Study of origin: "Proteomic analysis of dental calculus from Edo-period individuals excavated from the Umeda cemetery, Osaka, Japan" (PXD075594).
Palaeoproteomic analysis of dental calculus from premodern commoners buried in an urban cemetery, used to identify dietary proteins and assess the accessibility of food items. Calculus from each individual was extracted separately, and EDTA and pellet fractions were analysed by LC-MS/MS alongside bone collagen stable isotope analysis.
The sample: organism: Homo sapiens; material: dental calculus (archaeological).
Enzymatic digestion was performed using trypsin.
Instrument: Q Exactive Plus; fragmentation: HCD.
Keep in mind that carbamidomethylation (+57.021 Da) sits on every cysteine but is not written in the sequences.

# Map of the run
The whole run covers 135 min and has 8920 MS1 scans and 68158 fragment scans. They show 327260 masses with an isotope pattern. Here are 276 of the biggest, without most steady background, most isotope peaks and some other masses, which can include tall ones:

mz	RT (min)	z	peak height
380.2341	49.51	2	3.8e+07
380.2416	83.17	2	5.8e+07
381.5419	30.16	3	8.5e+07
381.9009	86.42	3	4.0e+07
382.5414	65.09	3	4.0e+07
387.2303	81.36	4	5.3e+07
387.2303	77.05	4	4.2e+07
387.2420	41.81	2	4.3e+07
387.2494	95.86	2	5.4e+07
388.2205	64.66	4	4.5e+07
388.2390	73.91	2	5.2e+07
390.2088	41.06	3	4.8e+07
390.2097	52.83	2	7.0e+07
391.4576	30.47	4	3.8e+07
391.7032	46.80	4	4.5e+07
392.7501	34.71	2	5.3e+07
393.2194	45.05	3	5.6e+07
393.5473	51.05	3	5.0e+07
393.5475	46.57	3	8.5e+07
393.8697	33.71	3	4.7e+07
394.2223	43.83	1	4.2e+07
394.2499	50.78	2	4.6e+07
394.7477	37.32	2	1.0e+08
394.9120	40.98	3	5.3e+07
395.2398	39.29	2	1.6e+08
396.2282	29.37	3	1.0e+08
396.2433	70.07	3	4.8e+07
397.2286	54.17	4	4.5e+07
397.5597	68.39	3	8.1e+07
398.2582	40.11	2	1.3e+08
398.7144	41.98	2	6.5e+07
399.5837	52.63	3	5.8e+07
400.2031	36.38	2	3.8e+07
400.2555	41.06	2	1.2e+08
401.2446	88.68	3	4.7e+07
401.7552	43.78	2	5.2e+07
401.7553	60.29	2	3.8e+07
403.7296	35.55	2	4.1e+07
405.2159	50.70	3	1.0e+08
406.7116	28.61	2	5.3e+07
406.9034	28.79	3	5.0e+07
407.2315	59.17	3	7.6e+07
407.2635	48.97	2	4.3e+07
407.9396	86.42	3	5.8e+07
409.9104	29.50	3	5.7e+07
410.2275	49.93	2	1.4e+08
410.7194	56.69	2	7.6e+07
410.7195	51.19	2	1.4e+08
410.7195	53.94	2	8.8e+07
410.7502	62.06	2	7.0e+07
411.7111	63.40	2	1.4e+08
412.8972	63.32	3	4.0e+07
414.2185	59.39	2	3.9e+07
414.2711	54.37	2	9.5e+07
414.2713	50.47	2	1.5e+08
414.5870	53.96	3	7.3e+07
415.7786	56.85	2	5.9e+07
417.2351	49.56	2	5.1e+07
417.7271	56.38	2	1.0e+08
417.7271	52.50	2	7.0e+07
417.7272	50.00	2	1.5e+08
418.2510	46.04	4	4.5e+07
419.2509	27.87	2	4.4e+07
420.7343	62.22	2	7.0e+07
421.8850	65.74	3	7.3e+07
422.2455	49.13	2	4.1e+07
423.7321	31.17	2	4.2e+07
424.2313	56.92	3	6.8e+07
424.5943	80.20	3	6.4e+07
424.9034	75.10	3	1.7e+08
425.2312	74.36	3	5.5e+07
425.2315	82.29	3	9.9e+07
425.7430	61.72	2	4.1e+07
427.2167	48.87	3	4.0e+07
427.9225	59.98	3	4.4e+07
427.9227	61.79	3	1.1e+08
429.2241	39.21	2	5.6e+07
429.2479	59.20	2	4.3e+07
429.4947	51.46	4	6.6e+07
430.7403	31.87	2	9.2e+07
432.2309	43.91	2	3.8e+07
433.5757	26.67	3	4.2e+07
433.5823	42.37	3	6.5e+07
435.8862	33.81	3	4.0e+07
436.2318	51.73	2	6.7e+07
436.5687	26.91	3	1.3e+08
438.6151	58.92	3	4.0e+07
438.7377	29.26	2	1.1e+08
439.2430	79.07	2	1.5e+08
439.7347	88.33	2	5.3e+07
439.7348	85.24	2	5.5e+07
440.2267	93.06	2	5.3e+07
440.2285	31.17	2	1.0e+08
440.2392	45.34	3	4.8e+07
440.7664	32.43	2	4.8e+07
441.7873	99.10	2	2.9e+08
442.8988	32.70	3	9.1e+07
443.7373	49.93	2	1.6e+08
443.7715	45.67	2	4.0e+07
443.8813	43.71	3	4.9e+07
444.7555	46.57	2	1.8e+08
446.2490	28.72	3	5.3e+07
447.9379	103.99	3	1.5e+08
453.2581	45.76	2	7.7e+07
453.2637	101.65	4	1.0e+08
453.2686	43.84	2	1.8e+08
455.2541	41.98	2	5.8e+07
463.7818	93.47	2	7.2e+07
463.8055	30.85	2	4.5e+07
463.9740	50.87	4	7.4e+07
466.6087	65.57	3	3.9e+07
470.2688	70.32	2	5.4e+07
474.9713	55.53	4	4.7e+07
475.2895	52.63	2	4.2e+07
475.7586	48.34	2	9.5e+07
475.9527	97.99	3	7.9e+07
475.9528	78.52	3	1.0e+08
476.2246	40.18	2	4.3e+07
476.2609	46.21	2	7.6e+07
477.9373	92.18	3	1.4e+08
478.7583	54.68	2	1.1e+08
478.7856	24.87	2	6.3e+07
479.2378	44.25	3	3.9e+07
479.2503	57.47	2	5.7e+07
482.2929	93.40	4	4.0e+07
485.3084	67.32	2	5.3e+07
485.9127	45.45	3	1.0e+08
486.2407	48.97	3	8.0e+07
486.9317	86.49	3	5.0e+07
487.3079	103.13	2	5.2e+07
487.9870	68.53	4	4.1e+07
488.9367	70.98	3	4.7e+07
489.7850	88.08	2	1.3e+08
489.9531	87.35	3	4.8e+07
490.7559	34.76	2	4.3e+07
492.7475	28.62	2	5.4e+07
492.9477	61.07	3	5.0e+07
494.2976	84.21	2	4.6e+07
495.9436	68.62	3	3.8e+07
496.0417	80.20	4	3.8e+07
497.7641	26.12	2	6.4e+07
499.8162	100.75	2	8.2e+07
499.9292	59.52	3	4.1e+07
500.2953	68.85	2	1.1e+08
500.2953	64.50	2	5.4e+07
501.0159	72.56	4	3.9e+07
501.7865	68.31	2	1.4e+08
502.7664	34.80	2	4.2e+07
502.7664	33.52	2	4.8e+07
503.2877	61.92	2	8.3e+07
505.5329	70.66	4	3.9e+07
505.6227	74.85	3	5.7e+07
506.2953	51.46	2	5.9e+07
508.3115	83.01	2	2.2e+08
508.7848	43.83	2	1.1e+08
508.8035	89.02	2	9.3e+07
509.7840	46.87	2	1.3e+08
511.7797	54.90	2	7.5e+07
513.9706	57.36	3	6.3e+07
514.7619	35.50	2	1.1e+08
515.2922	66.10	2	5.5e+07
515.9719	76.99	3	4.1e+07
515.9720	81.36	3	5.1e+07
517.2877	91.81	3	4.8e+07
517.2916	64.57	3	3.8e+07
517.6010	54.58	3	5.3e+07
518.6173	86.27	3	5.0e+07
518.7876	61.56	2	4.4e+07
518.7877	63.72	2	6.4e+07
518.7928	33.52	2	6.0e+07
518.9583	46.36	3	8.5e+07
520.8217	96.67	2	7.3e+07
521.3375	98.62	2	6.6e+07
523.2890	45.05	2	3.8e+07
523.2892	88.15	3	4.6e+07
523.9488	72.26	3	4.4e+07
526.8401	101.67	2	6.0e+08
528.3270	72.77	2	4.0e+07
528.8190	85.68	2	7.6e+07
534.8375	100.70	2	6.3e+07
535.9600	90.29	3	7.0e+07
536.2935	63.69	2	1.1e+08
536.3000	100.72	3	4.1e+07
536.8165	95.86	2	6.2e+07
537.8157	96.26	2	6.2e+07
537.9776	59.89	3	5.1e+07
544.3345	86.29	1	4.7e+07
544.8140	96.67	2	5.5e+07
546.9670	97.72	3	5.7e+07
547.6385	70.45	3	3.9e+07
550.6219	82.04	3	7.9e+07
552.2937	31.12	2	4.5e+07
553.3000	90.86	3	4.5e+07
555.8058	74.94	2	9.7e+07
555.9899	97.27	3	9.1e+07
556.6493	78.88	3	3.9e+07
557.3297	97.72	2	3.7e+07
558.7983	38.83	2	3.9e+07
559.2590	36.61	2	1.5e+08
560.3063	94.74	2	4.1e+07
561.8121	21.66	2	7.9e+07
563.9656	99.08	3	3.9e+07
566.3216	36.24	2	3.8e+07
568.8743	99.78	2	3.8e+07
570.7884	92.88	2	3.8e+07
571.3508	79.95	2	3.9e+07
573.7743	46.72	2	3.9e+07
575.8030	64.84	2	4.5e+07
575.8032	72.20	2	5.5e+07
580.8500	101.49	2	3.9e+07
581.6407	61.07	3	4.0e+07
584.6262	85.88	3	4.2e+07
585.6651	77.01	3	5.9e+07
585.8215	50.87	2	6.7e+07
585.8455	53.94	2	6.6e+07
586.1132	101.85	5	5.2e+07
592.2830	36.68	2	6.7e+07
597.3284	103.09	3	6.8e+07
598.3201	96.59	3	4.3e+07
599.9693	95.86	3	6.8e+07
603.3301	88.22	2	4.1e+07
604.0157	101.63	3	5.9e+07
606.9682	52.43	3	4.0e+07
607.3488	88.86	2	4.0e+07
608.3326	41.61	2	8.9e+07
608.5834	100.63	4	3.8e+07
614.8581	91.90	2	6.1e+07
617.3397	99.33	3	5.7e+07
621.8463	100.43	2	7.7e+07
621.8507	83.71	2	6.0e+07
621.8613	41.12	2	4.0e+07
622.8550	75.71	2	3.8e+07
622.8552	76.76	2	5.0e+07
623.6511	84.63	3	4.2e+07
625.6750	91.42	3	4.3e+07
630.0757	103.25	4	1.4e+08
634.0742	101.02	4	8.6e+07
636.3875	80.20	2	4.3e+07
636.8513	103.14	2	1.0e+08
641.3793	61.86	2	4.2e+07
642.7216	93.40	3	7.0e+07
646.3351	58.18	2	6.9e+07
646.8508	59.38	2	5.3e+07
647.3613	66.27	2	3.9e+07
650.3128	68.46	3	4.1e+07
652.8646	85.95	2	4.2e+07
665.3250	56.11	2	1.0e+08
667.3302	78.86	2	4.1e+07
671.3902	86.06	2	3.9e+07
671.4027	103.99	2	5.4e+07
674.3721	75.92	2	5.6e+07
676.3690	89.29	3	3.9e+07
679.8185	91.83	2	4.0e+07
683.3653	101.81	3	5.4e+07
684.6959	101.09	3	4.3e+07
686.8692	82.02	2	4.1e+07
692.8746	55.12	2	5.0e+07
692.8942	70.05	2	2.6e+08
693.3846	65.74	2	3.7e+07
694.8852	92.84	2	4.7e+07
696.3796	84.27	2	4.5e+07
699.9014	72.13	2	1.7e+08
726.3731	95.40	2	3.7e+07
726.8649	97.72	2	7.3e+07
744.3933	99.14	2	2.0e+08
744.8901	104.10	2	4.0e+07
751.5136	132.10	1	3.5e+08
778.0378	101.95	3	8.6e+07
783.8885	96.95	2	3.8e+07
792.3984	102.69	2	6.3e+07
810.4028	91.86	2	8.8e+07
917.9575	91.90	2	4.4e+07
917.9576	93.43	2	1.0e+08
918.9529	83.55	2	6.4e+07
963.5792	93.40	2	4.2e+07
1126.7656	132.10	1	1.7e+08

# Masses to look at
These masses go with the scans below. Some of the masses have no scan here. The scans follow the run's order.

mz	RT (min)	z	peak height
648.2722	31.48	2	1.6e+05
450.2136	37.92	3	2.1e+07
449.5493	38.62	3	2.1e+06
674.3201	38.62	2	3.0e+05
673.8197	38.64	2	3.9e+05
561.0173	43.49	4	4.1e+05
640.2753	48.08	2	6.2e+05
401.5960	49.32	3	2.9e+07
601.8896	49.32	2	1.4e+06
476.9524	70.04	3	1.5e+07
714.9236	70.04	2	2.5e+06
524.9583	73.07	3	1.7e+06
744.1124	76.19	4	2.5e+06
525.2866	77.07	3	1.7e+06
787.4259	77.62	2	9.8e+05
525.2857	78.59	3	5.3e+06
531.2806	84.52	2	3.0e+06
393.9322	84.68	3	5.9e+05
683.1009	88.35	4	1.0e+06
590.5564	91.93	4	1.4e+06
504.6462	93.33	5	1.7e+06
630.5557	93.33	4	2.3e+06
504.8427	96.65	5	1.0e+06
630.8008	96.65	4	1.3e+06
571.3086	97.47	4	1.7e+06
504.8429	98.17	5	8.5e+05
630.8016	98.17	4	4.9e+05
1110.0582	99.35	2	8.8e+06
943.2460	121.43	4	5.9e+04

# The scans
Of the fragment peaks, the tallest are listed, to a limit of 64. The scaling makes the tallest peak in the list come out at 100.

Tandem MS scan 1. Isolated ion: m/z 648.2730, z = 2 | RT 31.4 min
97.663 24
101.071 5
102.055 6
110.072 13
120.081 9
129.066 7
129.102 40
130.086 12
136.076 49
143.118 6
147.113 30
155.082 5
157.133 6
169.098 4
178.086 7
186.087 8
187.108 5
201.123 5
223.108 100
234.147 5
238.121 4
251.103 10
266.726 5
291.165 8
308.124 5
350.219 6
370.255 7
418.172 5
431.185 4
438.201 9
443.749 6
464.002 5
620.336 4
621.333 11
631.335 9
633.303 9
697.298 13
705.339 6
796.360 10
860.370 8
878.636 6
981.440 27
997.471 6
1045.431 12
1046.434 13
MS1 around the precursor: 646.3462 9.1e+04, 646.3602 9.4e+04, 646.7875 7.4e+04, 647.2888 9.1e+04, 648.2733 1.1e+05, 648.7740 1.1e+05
Peak assignments: 147.113 = y1 | 234.147 = y2 | 291.165 = y3 | 438.201 = y4 | 697.298 = y6 | 860.370 = y7 | 1045.431 = y10 | 251.103 = b2 | 308.124 = b3 | 129.102 = y1-H2O | 130.086 = y1-NH3 | 633.303 = y6-CH4SO | 796.360 = y7-CH4SO | 981.440 = y10-CH4SO | 418.172 = b5-H2O | 223.108 = a2 | 101.071 = int. GA-CO | 129.066 = int. GA | 186.087 = int. GGA | 136.076 = imm Y | 1046.434 = y10 M+1
Interpretation: SYGGAYCVM[+15.9949]GSK
P(correct): 0.99

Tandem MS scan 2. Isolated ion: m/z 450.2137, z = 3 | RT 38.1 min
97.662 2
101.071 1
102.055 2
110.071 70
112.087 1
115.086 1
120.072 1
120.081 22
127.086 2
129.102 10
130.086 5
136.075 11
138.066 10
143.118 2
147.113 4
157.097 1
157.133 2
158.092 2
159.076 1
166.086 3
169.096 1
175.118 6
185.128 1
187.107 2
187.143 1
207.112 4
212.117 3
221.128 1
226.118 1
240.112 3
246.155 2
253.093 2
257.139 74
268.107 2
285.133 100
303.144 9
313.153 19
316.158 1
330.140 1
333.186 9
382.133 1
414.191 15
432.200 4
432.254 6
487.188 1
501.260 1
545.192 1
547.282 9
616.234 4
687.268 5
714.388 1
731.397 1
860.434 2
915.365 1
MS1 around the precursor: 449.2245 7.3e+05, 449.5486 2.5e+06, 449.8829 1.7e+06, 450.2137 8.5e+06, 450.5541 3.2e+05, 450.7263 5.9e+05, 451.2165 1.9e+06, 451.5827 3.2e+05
Peak assignments: 175.118 = y1 | 246.155 = y2 | 333.186 = y3 | 432.254 = y4 | 547.282 = y5 | 731.397 = y7 | 860.434 = y8 | 487.188 = b4 | 616.234 = b5 | 687.268 = b6 | 915.365 = b8 | 158.092 = y1-NH3 | 316.158 = y3-NH3 | 207.112 = a2 | 382.133 = int. DHE | 545.192 = int. YDHE | 102.055 = imm E | 110.071 = imm H | 112.087 = imm R-NH3 | 136.075 = imm Y
Interpretation: AYDHEAIDVSAR at M+2
P(correct): 0.90

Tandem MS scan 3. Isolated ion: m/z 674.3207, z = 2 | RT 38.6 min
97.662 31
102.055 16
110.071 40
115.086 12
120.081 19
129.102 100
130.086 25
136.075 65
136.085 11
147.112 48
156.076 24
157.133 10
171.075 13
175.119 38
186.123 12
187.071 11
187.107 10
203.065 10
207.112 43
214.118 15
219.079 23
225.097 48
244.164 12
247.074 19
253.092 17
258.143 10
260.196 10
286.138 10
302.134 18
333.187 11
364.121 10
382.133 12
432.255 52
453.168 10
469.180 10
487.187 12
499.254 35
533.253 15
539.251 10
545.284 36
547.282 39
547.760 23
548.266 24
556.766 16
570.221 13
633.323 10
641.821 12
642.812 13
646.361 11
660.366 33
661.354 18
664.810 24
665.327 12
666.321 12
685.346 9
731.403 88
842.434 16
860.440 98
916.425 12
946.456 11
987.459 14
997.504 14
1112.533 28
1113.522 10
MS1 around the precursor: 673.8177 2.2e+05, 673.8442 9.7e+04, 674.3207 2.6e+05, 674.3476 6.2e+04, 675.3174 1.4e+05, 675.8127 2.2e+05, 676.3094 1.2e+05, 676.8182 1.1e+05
Peak assignments: 175.119 = y1 | 333.187 = y3 | 432.255 = y4 | 547.282 = y5 | 660.366 = y6 | 731.403 = y7 | 860.440 = y8 | 997.504 = y9 | 499.254 = y9^2 | 1112.533 = y10 | 556.766 = y10^2 | 487.187 = b4 | 842.434 = y8-H2O | 547.760 = y10-H2O^2 | 469.180 = b4-H2O | 207.112 = a2 | 664.810 = parent-H2O^2 | 187.107 = int. VS | 225.097 = int. DH-CO | 253.092 = int. DH | 258.143 = int. VSA | 302.134 = int. DVS | 364.121 = int. DHE-H2O | 382.133 = int. DHE | 453.168 = int. DHEA | 102.055 = imm E | 110.071 = imm H | 136.075 = imm Y | 548.266 = y10-H2O^2 M+1
Interpretation: AYDHEAIDVSAR at M+1
P(correct): 0.99

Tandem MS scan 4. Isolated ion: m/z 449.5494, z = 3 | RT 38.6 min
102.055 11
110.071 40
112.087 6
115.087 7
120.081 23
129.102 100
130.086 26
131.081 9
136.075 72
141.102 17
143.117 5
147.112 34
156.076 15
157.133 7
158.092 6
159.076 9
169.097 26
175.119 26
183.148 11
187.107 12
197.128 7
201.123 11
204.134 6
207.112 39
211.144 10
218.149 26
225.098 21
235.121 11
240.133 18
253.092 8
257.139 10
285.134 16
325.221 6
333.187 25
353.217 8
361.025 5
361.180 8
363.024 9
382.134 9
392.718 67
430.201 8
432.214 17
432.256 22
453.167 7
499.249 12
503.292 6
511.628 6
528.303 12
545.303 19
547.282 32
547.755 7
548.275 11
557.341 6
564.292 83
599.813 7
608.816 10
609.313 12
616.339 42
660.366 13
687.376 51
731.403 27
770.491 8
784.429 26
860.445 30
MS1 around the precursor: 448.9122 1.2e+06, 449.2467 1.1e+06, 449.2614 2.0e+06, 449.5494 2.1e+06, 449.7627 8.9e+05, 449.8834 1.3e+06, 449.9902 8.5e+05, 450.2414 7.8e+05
Peak assignments: 175.119 = y1 | 333.187 = y3 | 432.256 = y4 | 547.282 = y5 | 660.366 = y6 | 731.403 = y7 | 860.445 = y8 | 158.092 = y1-NH3 | 207.112 = a2 | 382.134 = int. DHE | 102.055 = imm E | 110.071 = imm H | 112.087 = imm R-NH3 | 136.075 = imm Y
Interpretation: AYDHEAIDVSAR
P(correct): 0.99

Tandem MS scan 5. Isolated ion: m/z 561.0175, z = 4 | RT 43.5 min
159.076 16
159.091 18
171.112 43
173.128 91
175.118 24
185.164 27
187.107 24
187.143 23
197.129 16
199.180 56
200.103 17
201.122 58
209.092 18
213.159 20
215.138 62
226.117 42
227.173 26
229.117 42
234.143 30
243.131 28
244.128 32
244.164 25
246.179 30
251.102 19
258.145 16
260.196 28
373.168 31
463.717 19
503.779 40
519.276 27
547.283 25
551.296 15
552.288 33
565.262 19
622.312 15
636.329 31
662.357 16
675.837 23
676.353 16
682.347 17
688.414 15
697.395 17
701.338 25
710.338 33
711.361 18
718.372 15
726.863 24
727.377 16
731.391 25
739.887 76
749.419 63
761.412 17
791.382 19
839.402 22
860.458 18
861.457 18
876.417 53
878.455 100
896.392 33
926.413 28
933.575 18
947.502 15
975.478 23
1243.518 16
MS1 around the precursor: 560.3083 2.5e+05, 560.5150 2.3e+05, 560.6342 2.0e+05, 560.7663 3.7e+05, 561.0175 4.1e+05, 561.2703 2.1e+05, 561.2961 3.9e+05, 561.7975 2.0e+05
Peak assignments: 547.283 = y4 | 710.338 = y5 | 839.402 = y6 | 926.413 = y7 | 463.717 = y7^2 | 1243.518 = y10 | 171.112 = b2 | 258.145 = y2-H2O
Interpretation: VAQIRGEIEN[+0.9840]SDSEYDREK at M+2
P(correct): 0.40
Lower-ranked matches: VAQ[+0.9840]IRGEIENSDSEYDREK at M+2 - 0.10

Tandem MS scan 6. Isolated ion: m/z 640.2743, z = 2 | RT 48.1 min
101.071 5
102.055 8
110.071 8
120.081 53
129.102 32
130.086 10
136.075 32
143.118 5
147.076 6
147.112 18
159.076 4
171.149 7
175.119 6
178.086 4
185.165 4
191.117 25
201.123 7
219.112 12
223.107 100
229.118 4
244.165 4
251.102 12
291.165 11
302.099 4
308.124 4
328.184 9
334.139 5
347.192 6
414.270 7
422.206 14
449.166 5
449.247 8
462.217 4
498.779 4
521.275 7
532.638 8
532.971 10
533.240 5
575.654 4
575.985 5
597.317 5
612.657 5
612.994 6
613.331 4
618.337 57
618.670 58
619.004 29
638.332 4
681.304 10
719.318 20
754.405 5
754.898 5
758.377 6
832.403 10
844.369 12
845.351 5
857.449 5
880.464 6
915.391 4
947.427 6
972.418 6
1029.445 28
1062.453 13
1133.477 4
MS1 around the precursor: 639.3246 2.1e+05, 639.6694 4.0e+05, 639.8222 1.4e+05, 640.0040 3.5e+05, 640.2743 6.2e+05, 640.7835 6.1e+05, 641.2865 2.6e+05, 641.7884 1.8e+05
Relative to scan 1, this peptide measures about 16.00 Da lighter. Recurring here: scan 1's b2, b3, y1 and y3. Moved by the same mass: that scan's y4 to 422.206, y6 to 681.304, y7 to 844.369, y10 to 1029.445.
Peak assignments: 147.112 = y1 | 291.165 = y3 | 422.206 = y4 | 521.275 = y5 | 681.304 = y6 | 844.369 = y7 | 972.418 = y9 | 1029.445 = y10 | 251.102 = b2 | 308.124 = b3 | 129.102 = y1-H2O | 130.086 = y1-NH3 | 223.107 = a2 | 136.075 = imm Y
Interpretation: SYGGAYCVMGSK
P(correct): 0.99

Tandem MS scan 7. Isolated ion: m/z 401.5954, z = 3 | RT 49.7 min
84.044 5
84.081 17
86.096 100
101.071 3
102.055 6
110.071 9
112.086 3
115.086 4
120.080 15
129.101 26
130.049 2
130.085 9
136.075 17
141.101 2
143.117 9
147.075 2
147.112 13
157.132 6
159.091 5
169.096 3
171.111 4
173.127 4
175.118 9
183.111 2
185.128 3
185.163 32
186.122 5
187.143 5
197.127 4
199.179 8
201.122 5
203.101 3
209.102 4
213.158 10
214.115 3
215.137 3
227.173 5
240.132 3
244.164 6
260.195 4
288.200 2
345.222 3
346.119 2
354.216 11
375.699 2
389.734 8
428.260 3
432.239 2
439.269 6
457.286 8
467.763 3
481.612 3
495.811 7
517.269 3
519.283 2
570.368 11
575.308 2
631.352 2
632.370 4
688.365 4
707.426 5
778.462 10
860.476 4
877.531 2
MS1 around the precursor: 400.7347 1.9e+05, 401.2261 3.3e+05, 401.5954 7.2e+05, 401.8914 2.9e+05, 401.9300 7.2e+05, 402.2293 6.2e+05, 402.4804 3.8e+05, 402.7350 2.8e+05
Peak assignments: 147.112 = y1 | 244.164 = y2 | 457.286 = y4 | 570.368 = y5 | 707.426 = y6 | 354.216 = y6^2 | 778.462 = y7 | 389.734 = y7^2 | 877.531 = y8 | 439.269 = y8^2 | 495.811 = y9^2 | 213.158 = b2 | 129.101 = y1-H2O | 130.085 = y1-NH3 | 185.163 = a2 | 143.117 = int. VA-CO | 171.111 = int. VA | 199.179 = int. II-CO | 209.102 = int. AH | 227.173 = int. II | 84.081 = imm K-NH3 | 86.096 = imm L/I | 110.071 = imm H | 112.086 = imm R-NH3
Interpretation: VIIVAHLGRPK
P(correct): 0.99

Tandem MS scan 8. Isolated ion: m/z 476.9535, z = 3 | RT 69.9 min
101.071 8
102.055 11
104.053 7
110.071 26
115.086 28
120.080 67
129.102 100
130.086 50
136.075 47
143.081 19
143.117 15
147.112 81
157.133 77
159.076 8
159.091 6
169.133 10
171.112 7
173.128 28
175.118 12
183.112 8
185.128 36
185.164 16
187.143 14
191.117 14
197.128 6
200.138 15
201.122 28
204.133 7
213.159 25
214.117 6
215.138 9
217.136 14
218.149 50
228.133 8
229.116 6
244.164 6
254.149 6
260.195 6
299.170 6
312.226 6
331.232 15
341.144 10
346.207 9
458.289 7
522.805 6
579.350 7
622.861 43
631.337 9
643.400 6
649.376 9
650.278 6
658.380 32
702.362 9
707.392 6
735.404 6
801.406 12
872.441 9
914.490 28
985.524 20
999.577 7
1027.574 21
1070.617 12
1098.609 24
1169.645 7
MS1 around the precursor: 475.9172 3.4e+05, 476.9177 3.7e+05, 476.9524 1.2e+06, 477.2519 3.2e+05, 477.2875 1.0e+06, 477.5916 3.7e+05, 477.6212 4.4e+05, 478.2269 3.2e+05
Peak assignments: 147.112 = y1 | 218.149 = y2 | 331.232 = y3 | 522.805 = y9^2 | 579.350 = y10^2 | 622.861 = y11^2 | 658.380 = y12^2 | 185.128 = b2 | 985.524 = b9 | 1098.609 = b10 | 129.102 = y1-H2O | 130.086 = y1-NH3 | 200.138 = y2-H2O | 201.122 = y2-NH3 | 1027.574 = y9-NH3 | 649.376 = y12-H2O^2 | 254.149 = b3-H2O | 157.133 = a2 | 244.164 = a3 | 1070.617 = a10 | 159.076 = int. AS | 185.164 = int. VL-CO | 213.159 = int. VL | 229.116 = int. EV | 102.055 = imm E
Interpretation: LASLESREVLLAK
P(correct): 0.99

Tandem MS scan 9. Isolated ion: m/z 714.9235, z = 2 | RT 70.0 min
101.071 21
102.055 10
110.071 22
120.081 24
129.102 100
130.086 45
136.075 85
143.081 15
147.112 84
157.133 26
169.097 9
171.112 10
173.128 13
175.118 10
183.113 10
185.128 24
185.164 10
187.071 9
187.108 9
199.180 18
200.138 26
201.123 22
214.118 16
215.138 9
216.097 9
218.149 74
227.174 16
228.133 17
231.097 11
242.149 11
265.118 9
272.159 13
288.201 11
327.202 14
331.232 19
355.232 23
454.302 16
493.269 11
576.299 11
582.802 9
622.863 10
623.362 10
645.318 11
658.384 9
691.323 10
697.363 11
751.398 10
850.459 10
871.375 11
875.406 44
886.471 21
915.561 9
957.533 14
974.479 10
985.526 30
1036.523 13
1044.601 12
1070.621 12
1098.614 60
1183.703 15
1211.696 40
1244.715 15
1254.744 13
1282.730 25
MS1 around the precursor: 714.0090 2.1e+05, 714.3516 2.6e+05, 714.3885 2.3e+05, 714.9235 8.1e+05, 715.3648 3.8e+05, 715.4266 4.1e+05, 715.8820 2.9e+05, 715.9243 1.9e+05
Same neutral mass as scan 8, at another charge and at about the same time. The peaks in common include that scan's b2, b9, b10, y1, y2, y3, y11^2 and y12^2.
Peak assignments: 147.112 = y1 | 218.149 = y2 | 331.232 = y3 | 915.561 = y8 | 1044.601 = y9 | 1244.715 = y11 | 622.863 = y11^2 | 658.384 = y12^2 | 185.128 = b2 | 272.159 = b3 | 985.526 = b9 | 493.269 = b9^2 | 1098.614 = b10 | 1211.696 = b11 | 1282.730 = b12 | 129.102 = y1-H2O | 130.086 = y1-NH3 | 200.138 = y2-H2O | 201.123 = y2-NH3 | 157.133 = a2 | 957.533 = a9 | 1070.621 = a10 | 1183.703 = a11 | 1254.744 = a12 | 199.180 = int. LL-CO | 227.174 = int. LL | 102.055 = imm E | 623.362 = y11^2 M+1
Interpretation: LASLESREVLLAK
P(correct): 0.99

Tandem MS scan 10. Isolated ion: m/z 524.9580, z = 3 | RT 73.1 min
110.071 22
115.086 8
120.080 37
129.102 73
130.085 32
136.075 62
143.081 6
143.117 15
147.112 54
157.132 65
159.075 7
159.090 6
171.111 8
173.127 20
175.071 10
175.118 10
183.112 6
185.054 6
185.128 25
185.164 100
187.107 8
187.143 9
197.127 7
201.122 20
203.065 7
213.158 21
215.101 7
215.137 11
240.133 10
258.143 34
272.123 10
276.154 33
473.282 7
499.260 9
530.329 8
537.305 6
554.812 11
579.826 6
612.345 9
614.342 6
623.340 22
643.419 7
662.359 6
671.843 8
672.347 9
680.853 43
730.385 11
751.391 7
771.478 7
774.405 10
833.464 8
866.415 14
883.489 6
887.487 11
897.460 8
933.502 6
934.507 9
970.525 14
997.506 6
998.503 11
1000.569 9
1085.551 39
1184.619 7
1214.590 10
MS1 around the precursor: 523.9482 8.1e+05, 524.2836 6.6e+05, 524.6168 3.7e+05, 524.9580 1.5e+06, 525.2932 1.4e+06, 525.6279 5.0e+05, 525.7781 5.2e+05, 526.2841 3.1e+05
Peak assignments: 147.112 = y1 | 276.154 = y2 | 774.405 = y6 | 887.487 = y7 | 1000.569 = y8 | 579.826 = y10^2 | 623.340 = y11^2 | 680.853 = y12^2 | 730.385 = y13^2 | 213.158 = b2 | 129.102 = y1-H2O | 130.085 = y1-NH3 | 258.143 = y2-H2O | 671.843 = y12-H2O^2 | 185.164 = a2 | 499.260 = int. RLND | 672.347 = y12-H2O^2 M+1
Interpretation: LVDSGTLIRLNDEK
P(correct): 0.99

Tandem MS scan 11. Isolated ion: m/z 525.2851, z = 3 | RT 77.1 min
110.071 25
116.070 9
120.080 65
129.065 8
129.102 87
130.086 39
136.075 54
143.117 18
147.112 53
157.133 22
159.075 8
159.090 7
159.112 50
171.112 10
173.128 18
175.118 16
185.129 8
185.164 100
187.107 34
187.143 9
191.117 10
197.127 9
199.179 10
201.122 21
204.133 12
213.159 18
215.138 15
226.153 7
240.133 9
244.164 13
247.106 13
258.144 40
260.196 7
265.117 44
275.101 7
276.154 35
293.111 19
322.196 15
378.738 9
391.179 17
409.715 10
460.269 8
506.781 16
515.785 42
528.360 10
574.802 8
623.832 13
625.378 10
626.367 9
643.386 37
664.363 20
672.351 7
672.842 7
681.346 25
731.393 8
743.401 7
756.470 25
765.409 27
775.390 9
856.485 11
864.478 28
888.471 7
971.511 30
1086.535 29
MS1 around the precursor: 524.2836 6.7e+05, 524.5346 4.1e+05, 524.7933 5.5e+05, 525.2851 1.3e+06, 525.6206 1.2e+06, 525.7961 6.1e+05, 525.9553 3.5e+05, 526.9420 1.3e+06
Relative to scan 10, the neutral mass is about 0.98 Da heavier. Recurring here: that scan's b2, y1 and y2. Shifted by that mass, divided by the ion's charge: scan 10's y6 to 775.390, y7 to 888.471, y11^2 to 623.832, y12^2 to 681.346.
Peak assignments: 147.112 = y1 | 276.154 = y2 | 391.179 = y3 | 775.390 = y6 | 888.471 = y7 | 623.832 = y11^2 | 681.346 = y12^2 | 213.159 = b2 | 129.102 = y1-H2O | 130.086 = y1-NH3 | 258.144 = y2-H2O | 185.164 = a2
Interpretation: LVDSGTLIRLN[+0.9840]DEK
P(correct): 0.95

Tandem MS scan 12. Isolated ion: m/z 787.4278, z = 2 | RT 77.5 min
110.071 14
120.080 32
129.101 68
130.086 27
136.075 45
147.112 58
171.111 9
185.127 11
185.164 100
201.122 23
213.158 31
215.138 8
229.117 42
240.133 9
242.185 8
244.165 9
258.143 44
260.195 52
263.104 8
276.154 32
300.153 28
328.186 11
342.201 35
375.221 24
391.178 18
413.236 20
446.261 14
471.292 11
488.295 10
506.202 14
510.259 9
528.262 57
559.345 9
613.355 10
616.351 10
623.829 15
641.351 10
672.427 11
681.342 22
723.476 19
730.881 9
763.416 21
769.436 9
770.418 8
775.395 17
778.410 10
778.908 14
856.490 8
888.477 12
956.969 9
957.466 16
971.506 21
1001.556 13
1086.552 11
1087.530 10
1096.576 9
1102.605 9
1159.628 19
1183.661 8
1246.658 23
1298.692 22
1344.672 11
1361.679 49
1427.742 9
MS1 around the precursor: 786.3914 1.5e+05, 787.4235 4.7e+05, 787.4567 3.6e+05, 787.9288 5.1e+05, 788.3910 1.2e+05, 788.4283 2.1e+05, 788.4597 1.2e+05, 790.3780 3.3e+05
Same neutral mass as scan 11, in a different charge state and at about the same time. Recurring here: scan 11's b2, y1, y2, y3, y6, y7, y11^2 and y12^2.
Peak assignments: 147.112 = y1 | 276.154 = y2 | 391.178 = y3 | 506.202 = y4 | 775.395 = y6 | 888.477 = y7 | 1001.556 = y8 | 1102.605 = y9 | 1159.628 = y10 | 1246.658 = y11 | 623.829 = y11^2 | 1361.679 = y12 | 681.342 = y12^2 | 730.881 = y13^2 | 213.158 = b2 | 328.186 = b3 | 1183.661 = b11 | 1298.692 = b12 | 1427.742 = b13 | 129.101 = y1-H2O | 130.086 = y1-NH3 | 258.143 = y2-H2O | 1344.672 = y12-NH3 | 185.164 = a2 | 778.410 = parent-H2O^2 | 778.908 = parent-NH3^2 | 201.122 = int. LN[+0.9840]-CO | 215.138 = int. TL | 229.117 = int. LN[+0.9840]
Interpretation: LVDSGTLIRLN[+0.9840]DEK
P(correct): 0.98

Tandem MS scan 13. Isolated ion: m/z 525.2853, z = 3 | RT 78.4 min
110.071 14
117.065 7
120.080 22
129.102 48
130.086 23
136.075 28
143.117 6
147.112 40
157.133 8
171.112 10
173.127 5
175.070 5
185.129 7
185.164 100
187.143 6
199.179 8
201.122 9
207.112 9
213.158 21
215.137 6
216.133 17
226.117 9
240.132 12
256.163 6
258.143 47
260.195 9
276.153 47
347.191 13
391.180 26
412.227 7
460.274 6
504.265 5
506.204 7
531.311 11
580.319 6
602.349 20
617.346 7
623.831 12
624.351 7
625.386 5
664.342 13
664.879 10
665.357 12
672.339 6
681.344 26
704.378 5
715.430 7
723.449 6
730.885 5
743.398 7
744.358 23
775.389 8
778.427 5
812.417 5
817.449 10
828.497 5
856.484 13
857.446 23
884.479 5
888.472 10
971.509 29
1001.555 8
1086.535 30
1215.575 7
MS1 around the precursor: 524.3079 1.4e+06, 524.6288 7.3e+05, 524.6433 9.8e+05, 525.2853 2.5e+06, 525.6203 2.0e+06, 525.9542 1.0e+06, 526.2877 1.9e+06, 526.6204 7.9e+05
Same precursor as scan 11. The peaks in common include that scan's b2, y1, y2, y3, y6, y7, y11^2 and y12^2.
Peak assignments: 147.112 = y1 | 276.153 = y2 | 391.180 = y3 | 506.204 = y4 | 775.389 = y6 | 888.472 = y7 | 1001.555 = y8 | 580.319 = y10^2 | 623.831 = y11^2 | 681.344 = y12^2 | 730.885 = y13^2 | 213.158 = b2 | 129.102 = y1-H2O | 130.086 = y1-NH3 | 258.143 = y2-H2O | 672.339 = y12-H2O^2 | 185.164 = a2 | 187.143 = int. TL-CO | 215.137 = int. TL
Interpretation: LVDSGTLIRLN[+0.9840]DEK
P(correct): 0.99

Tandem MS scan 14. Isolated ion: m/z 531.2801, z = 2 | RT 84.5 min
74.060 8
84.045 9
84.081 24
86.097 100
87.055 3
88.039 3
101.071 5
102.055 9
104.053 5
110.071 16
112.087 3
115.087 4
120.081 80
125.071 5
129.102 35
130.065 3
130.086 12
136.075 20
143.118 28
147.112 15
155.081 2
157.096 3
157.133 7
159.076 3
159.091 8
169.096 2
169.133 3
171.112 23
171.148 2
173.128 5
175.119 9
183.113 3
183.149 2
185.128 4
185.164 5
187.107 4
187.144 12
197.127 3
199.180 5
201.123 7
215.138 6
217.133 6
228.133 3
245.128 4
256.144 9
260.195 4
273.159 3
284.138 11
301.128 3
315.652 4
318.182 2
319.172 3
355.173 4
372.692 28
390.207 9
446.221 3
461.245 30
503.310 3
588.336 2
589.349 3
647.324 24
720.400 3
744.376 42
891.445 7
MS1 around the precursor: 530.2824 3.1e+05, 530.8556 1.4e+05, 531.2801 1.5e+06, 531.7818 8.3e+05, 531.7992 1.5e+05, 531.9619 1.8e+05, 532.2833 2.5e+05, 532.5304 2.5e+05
Peak assignments: 175.119 = y1 | 319.172 = y3 | 390.207 = y4 | 461.245 = y5 | 647.324 = y6 | 744.376 = y7 | 372.692 = y7^2 | 891.445 = y8 | 446.221 = y8^2 | 171.112 = b2 | 318.182 = b3 | 315.652 = y6-NH3^2 | 143.118 = a2 | 159.076 = int. AS | 217.133 = int. FP-CO | 245.128 = int. FP | 256.144 = int. PW-CO | 284.138 = int. PW | 355.173 = int. PWA | 112.087 = imm R-NH3 | 120.081 = imm F | 159.091 = imm W
Interpretation: AVFPWAASGR
P(correct): 0.99

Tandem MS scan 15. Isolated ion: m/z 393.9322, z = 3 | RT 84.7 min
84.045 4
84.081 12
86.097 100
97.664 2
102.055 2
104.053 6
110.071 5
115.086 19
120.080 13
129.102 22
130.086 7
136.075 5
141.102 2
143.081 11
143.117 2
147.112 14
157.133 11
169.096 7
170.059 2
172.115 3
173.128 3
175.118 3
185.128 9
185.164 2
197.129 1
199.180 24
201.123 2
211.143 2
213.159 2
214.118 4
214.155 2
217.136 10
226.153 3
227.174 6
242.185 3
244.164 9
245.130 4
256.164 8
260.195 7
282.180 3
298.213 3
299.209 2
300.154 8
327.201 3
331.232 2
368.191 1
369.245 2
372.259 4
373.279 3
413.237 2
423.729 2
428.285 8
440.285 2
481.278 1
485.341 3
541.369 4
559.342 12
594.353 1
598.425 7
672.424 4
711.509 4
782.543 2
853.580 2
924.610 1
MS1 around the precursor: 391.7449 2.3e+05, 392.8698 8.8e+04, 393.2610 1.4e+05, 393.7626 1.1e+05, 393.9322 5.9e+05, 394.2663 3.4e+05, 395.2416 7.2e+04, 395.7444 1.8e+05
Peak assignments: 147.112 = y1 | 244.164 = y2 | 372.259 = y3 | 485.341 = y4 | 598.425 = y5 | 711.509 = y6 | 782.543 = y7 | 853.580 = y8 | 924.610 = y9 | 143.081 = b2 | 256.164 = b3 | 327.201 = b4 | 129.102 = y1-H2O | 130.086 = y1-NH3 | 226.153 = y2-H2O | 115.086 = a2 | 299.209 = a4 | 157.133 = int. AL-CO | 185.128 = int. AL | 199.180 = int. IL-CO | 214.118 = int. AAA | 227.174 = int. IL | 242.185 = int. LK | 298.213 = int. AIL | 369.245 = int. AAIL | 84.081 = imm K-NH3 | 86.097 = imm L/I
Interpretation: AALAAAILLKPK
P(correct): 0.99

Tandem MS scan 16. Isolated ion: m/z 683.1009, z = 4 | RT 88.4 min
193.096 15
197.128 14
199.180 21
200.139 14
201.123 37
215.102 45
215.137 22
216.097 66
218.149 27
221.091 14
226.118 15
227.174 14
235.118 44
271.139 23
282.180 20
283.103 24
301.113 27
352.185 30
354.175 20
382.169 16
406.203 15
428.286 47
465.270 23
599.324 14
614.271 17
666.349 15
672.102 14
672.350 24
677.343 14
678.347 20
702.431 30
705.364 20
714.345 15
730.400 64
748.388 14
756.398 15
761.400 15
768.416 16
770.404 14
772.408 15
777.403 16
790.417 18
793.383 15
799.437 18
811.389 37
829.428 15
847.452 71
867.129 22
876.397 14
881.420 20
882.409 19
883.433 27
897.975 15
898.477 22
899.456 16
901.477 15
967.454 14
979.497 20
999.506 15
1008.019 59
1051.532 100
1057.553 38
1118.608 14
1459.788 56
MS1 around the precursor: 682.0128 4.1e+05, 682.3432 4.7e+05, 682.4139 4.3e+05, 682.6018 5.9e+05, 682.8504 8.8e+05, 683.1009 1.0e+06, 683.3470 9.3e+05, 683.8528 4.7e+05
Peak assignments: 218.149 = y2 | 702.431 = y7 | 1118.608 = y11 | 1459.788 = y14 | 730.400 = y14^2 | 847.452 = y16^2 | 897.975 = y17^2 | 979.497 = y18^2 | 1008.019 = y19^2 | 672.350 = y19^3 | 1057.553 = y20^2 | 705.364 = y20^3 | 215.102 = b2 | 614.271 = b6 | 200.139 = y2-H2O | 201.123 = y2-NH3 | 790.417 = y15-NH3^2 | 999.506 = y19-NH3^2 | 678.347 = parent-NH3^4 | 271.139 = int. GNV | 283.103 = int. EGN-H2O | 301.113 = int. EGN | 898.477 = y17^2 M+1
Interpretation: DVEGNVVGYTPHPMIETSVSGRALAK at M+2
P(correct): 0.90

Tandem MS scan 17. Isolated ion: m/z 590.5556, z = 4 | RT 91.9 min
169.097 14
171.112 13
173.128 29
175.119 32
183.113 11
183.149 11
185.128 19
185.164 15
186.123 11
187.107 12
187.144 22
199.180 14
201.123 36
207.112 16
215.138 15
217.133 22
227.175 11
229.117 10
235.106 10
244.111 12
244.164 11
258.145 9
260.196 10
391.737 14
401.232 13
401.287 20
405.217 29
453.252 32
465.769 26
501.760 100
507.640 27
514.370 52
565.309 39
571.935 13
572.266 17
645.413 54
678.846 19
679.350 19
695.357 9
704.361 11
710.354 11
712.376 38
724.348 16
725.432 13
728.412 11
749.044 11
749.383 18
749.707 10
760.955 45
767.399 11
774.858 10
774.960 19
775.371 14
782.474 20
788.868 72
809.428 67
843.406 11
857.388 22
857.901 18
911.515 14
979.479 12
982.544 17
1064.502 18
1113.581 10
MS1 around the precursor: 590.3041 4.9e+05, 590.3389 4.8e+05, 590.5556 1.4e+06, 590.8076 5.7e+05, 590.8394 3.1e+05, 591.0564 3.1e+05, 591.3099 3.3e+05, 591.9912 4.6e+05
Peak assignments: 175.119 = y1 | 401.287 = y3 | 514.370 = y4 | 645.413 = y5 | 782.474 = y6 | 391.737 = y6^2 | 911.515 = y7 | 982.544 = y8 | 1113.581 = y9 | 678.846 = y11^2 | 749.044 = y19^3 | 185.128 = b2 | 501.760 = b9^2 | 724.348 = b13^2 | 788.868 = b14^2 | 857.388 = b15^2 | 571.935 = b15^3 | 244.164 = a3 | 572.266 = b15^3 M+1 | 679.350 = y11^2 M+1 | 749.383 = y19^3 M+1
Interpretation: IASTMARRDGWMAEHMLILR at M+1
P(correct): 0.99

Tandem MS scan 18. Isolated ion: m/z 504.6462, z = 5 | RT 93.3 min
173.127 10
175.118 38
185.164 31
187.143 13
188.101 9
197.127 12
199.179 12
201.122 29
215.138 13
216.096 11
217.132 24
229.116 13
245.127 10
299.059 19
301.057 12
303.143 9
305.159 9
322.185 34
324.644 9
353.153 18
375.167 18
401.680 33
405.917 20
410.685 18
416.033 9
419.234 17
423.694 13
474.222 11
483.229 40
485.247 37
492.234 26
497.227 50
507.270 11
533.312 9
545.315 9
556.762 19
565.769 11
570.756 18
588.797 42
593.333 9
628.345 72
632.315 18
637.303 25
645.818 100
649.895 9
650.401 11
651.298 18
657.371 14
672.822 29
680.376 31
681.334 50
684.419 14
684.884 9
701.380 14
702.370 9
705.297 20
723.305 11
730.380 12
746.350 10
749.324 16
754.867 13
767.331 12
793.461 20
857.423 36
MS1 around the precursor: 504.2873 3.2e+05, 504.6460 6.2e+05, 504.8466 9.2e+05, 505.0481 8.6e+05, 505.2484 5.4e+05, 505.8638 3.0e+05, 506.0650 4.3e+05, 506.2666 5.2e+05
Peak assignments: 175.118 = y1 | 322.185 = y2 | 485.247 = y3 | 632.315 = y4 | 857.423 = y6 | 507.270 = y7^2 | 588.797 = y8^2 | 645.818 = y9^2 | 681.334 = y10^2 | 754.867 = y11^2 | 767.331 = b7 | 305.159 = y2-NH3 | 637.303 = y9-NH3^2 | 672.822 = y10-NH3^2 | 746.350 = y11-NH3^2 | 324.644 = b6-H2O^2 | 749.324 = b7-H2O | 375.167 = b7-H2O^2 | 423.694 = b8-H2O^2 | 497.227 = b9-H2O^2 | 570.756 = b10-H2O^2 | 217.132 = int. PF-CO | 245.127 = int. PF | 483.229 = int. HTPF
Interpretation: EEGGRHTPFFANYRPQFYFR
P(correct): 0.99

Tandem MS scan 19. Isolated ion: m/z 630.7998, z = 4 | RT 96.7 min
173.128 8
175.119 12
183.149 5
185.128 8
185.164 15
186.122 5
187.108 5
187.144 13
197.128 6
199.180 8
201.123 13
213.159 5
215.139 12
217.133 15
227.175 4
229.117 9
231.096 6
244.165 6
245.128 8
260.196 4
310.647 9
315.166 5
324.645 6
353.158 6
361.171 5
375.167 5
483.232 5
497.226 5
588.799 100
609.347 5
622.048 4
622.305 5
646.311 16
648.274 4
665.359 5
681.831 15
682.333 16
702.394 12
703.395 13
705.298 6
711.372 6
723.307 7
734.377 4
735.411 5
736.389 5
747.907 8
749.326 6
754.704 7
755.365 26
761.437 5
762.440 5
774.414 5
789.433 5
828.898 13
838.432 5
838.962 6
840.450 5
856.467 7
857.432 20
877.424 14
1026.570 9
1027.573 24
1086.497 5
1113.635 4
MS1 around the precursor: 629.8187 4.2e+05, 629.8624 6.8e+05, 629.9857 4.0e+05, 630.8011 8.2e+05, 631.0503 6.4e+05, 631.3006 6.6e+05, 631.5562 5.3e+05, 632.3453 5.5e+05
Relative to scan 18, the neutral mass is about 0.98 Da heavier. Shared peaks include that scan's y1, y6 and y8^2. Shifted by that mass, divided by the ion's charge: that scan's y9^2 to 646.311, y10^2 to 681.831, y11^2 to 755.365.
Peak assignments: 175.119 = y1 | 857.432 = y6 | 588.799 = y8^2 | 646.311 = y9^2 | 681.831 = y10^2 | 755.365 = y11^2 | 828.898 = y12^2 | 877.424 = y13^2 | 754.704 = y18^3 | 324.645 = b6-H2O^2 | 749.326 = b7-H2O | 375.167 = b7-H2O^2 | 497.226 = b9-H2O^2 | 231.096 = a2 | 217.133 = int. PF-CO | 245.128 = int. PF | 483.232 = int. HTPF | 682.333 = y10^2 M+1
Interpretation: EEGGRHTPFFAN[+0.9840]YRPQFYFR
P(correct): 0.90

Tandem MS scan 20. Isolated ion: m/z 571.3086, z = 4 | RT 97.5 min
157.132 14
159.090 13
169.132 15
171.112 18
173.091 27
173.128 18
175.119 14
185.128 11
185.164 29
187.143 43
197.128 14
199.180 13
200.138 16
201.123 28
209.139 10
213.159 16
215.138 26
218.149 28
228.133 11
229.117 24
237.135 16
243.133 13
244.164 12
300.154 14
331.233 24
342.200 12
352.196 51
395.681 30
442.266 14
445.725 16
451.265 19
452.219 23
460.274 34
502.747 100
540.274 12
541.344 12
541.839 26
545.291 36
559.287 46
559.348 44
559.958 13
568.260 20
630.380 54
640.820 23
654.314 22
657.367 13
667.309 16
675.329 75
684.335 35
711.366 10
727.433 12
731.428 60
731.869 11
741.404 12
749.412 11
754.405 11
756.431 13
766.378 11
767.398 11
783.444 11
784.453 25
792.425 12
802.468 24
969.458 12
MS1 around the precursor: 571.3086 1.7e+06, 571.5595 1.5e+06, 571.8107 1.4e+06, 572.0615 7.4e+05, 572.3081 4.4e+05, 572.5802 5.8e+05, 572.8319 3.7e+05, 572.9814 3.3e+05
Peak assignments: 218.149 = y2 | 331.233 = y3 | 460.274 = y4 | 559.348 = y5 | 630.380 = y6 | 731.428 = y7 | 802.468 = y8 | 215.138 = b2 | 352.196 = b3 | 451.265 = b4 | 445.725 = b9^2 | 502.747 = b10^2 | 559.287 = b11^2 | 640.820 = b12^2 | 684.335 = b13^2 | 200.138 = y2-H2O | 201.123 = y2-NH3 | 442.266 = y4-H2O | 784.453 = y8-H2O | 197.128 = b2-H2O | 675.329 = b13-H2O^2 | 731.869 = b14-H2O^2 | 767.398 = b15-H2O^2 | 187.143 = a2 | 157.132 = int. LA-CO | 171.112 = int. AV | 173.091 = int. AT | 185.128 = int. LA | 209.139 = int. HV-CO | 228.133 = int. NI | 229.117 = int. VE | 237.135 = int. HV | 243.133 = int. EL | 300.154 = int. AVE | 342.200 = int. VEL
Interpretation: TLHVGSASHNIYSLATAVELAK
P(correct): 0.99

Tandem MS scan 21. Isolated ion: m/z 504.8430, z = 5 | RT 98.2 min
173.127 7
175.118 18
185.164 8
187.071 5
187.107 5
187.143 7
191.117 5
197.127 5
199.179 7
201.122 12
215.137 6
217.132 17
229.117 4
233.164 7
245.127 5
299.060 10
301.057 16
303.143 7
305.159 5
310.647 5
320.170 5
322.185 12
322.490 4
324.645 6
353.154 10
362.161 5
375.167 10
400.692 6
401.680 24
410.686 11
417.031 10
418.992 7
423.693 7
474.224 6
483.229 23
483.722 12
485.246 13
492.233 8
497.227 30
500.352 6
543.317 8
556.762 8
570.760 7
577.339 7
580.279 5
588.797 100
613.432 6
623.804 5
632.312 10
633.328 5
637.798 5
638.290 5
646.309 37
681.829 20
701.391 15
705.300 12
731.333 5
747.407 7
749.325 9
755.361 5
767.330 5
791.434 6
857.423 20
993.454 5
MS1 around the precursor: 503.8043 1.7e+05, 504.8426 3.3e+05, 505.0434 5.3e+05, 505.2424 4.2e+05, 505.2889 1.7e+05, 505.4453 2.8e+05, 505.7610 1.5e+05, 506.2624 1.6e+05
The same neutral mass as scan 19, in a different charge state, but 2 min later. The peaks in common include that scan's y1, y6, y8^2, y9^2, y10^2 and y11^2.
Peak assignments: 175.118 = y1 | 322.185 = y2 | 485.246 = y3 | 632.312 = y4 | 857.423 = y6 | 588.797 = y8^2 | 646.309 = y9^2 | 681.829 = y10^2 | 755.361 = y11^2 | 767.330 = b7 | 305.159 = y2-NH3 | 580.279 = y8-NH3^2 | 637.798 = y9-NH3^2 | 324.645 = b6-H2O^2 | 749.325 = b7-H2O | 375.167 = b7-H2O^2 | 423.693 = b8-H2O^2 | 993.454 = b9-H2O | 497.227 = b9-H2O^2 | 570.760 = b10-H2O^2 | 187.071 = int. EG | 217.132 = int. PF-CO | 245.127 = int. PF | 320.170 = int. YR | 483.229 = int. HTPF
Interpretation: EEGGRHTPFFAN[+0.9840]YRPQFYFR
P(correct): 0.99

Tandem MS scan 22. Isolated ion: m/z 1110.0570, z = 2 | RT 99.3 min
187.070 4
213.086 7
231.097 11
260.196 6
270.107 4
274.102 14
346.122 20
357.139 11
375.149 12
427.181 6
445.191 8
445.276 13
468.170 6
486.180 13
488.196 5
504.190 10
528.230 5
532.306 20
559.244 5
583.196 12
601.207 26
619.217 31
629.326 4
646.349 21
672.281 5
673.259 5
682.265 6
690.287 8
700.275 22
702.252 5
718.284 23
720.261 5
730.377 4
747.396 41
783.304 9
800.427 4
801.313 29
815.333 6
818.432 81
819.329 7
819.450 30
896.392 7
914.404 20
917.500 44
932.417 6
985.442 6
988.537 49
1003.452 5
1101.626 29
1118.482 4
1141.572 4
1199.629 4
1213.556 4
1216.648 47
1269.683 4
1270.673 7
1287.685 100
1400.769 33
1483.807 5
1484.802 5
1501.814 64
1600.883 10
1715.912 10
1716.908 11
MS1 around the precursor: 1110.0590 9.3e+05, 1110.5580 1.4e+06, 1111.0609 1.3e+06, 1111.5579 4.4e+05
Peak assignments: 260.196 = y2 | 445.276 = y4 | 532.306 = y5 | 646.349 = y6 | 747.396 = y7 | 818.432 = y8 | 917.500 = y9 | 988.537 = y10 | 1101.626 = y11 | 1216.648 = y12 | 1287.685 = y13 | 1400.769 = y14 | 1501.814 = y15 | 1600.883 = y16 | 1715.912 = y17 | 274.102 = b3 | 375.149 = b4 | 504.190 = b5 | 619.217 = b6 | 718.284 = b7 | 819.329 = b8 | 932.417 = b9 | 1003.452 = b10 | 1118.482 = b11 | 629.326 = y6-NH3 | 800.427 = y8-H2O | 1199.629 = y12-NH3 | 1269.683 = y13-H2O | 1483.807 = y15-H2O | 1484.802 = y15-NH3 | 357.139 = b4-H2O | 486.180 = b5-H2O | 601.207 = b6-H2O | 700.275 = b7-H2O | 914.404 = b9-H2O | 985.442 = b10-H2O | 1213.556 = b12-H2O | 690.287 = a7 | 187.070 = int. GE | 213.086 = int. ET-H2O | 231.097 = int. ET | 346.122 = int. TED | 445.191 = int. TEDV | 1716.908 = y17 M+1
Interpretation: SGETEDVTIADLAVATNSGQIK
P(correct): 0.99

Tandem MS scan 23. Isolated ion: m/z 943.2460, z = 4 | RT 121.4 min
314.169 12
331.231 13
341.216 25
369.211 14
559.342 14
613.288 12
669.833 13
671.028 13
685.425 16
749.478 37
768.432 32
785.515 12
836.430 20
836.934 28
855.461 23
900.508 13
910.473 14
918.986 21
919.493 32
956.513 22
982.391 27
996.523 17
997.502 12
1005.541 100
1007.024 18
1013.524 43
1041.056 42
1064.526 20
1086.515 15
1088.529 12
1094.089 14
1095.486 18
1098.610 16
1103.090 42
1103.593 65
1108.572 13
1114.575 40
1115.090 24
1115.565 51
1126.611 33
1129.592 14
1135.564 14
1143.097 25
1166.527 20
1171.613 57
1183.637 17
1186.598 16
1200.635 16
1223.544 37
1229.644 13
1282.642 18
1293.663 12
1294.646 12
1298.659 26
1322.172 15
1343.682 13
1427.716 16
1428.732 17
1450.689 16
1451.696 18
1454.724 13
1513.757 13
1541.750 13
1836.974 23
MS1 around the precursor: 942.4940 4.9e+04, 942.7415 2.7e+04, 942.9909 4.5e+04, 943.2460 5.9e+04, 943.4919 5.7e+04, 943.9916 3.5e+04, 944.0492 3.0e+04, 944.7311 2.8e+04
Peak assignments: 331.231 = y3 | 559.342 = y5 | 785.515 = y7 | 1005.541 = y18^2 | 1041.056 = y19^2 | 1114.575 = y20^2 | 1143.097 = y21^2 | 1171.613 = y22^2 | 1293.663 = y24^2 | 1322.172 = y25^2 | 768.432 = b7 | 855.461 = b8 | 956.513 = b9 | 1013.524 = b10 | 1126.611 = b11 | 1183.637 = b12 | 1298.659 = b13 | 1427.716 = b14 | 1541.750 = b16 | 996.523 = b10-NH3 | 1513.757 = a16 | 314.169 = int. EAL
Interpretation: VLNDRGLSTGLGDEGGFAPNLDSNREALDLIVEAIK at M+1
P(correct): 0.90

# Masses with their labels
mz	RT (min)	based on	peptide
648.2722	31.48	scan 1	SYGGAYCVM[+15.9949]GSK
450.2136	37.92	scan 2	AYDHEAIDVSAR at M+2
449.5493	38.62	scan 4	AYDHEAIDVSAR
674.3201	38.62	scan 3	AYDHEAIDVSAR at M+1
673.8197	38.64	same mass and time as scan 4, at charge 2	AYDHEAIDVSAR
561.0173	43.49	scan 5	VAQIRGEIEN[+0.9840]SDSEYDREK at M+2 (only a guess)
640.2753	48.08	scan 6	SYGGAYCVMGSK
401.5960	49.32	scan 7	VIIVAHLGRPK
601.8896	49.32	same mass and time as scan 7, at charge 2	VIIVAHLGRPK
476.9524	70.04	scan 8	LASLESREVLLAK
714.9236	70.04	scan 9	LASLESREVLLAK
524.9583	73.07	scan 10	LVDSGTLIRLNDEK
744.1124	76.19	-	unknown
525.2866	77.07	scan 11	LVDSGTLIRLN[+0.9840]DEK
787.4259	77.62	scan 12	LVDSGTLIRLN[+0.9840]DEK
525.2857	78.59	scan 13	LVDSGTLIRLN[+0.9840]DEK
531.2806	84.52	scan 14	AVFPWAASGR
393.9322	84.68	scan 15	AALAAAILLKPK
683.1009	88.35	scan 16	DVEGNVVGYTPHPMIETSVSGRALAK at M+2
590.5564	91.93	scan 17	IASTMARRDGWMAEHMLILR at M+1
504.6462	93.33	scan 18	EEGGRHTPFFANYRPQFYFR
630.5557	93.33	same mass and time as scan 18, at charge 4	EEGGRHTPFFANYRPQFYFR
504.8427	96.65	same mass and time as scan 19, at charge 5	EEGGRHTPFFAN[+0.9840]YRPQFYFR
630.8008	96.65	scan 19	EEGGRHTPFFAN[+0.9840]YRPQFYFR
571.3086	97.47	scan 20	TLHVGSASHNIYSLATAVELAK
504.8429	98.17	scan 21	EEGGRHTPFFAN[+0.9840]YRPQFYFR
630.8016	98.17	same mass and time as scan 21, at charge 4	EEGGRHTPFFAN[+0.9840]YRPQFYFR
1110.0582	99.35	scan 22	SGETEDVTIADLAVATNSGQIK
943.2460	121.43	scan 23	VLNDRGLSTGLGDEGGFAPNLDSNREALDLIVEAIK at M+1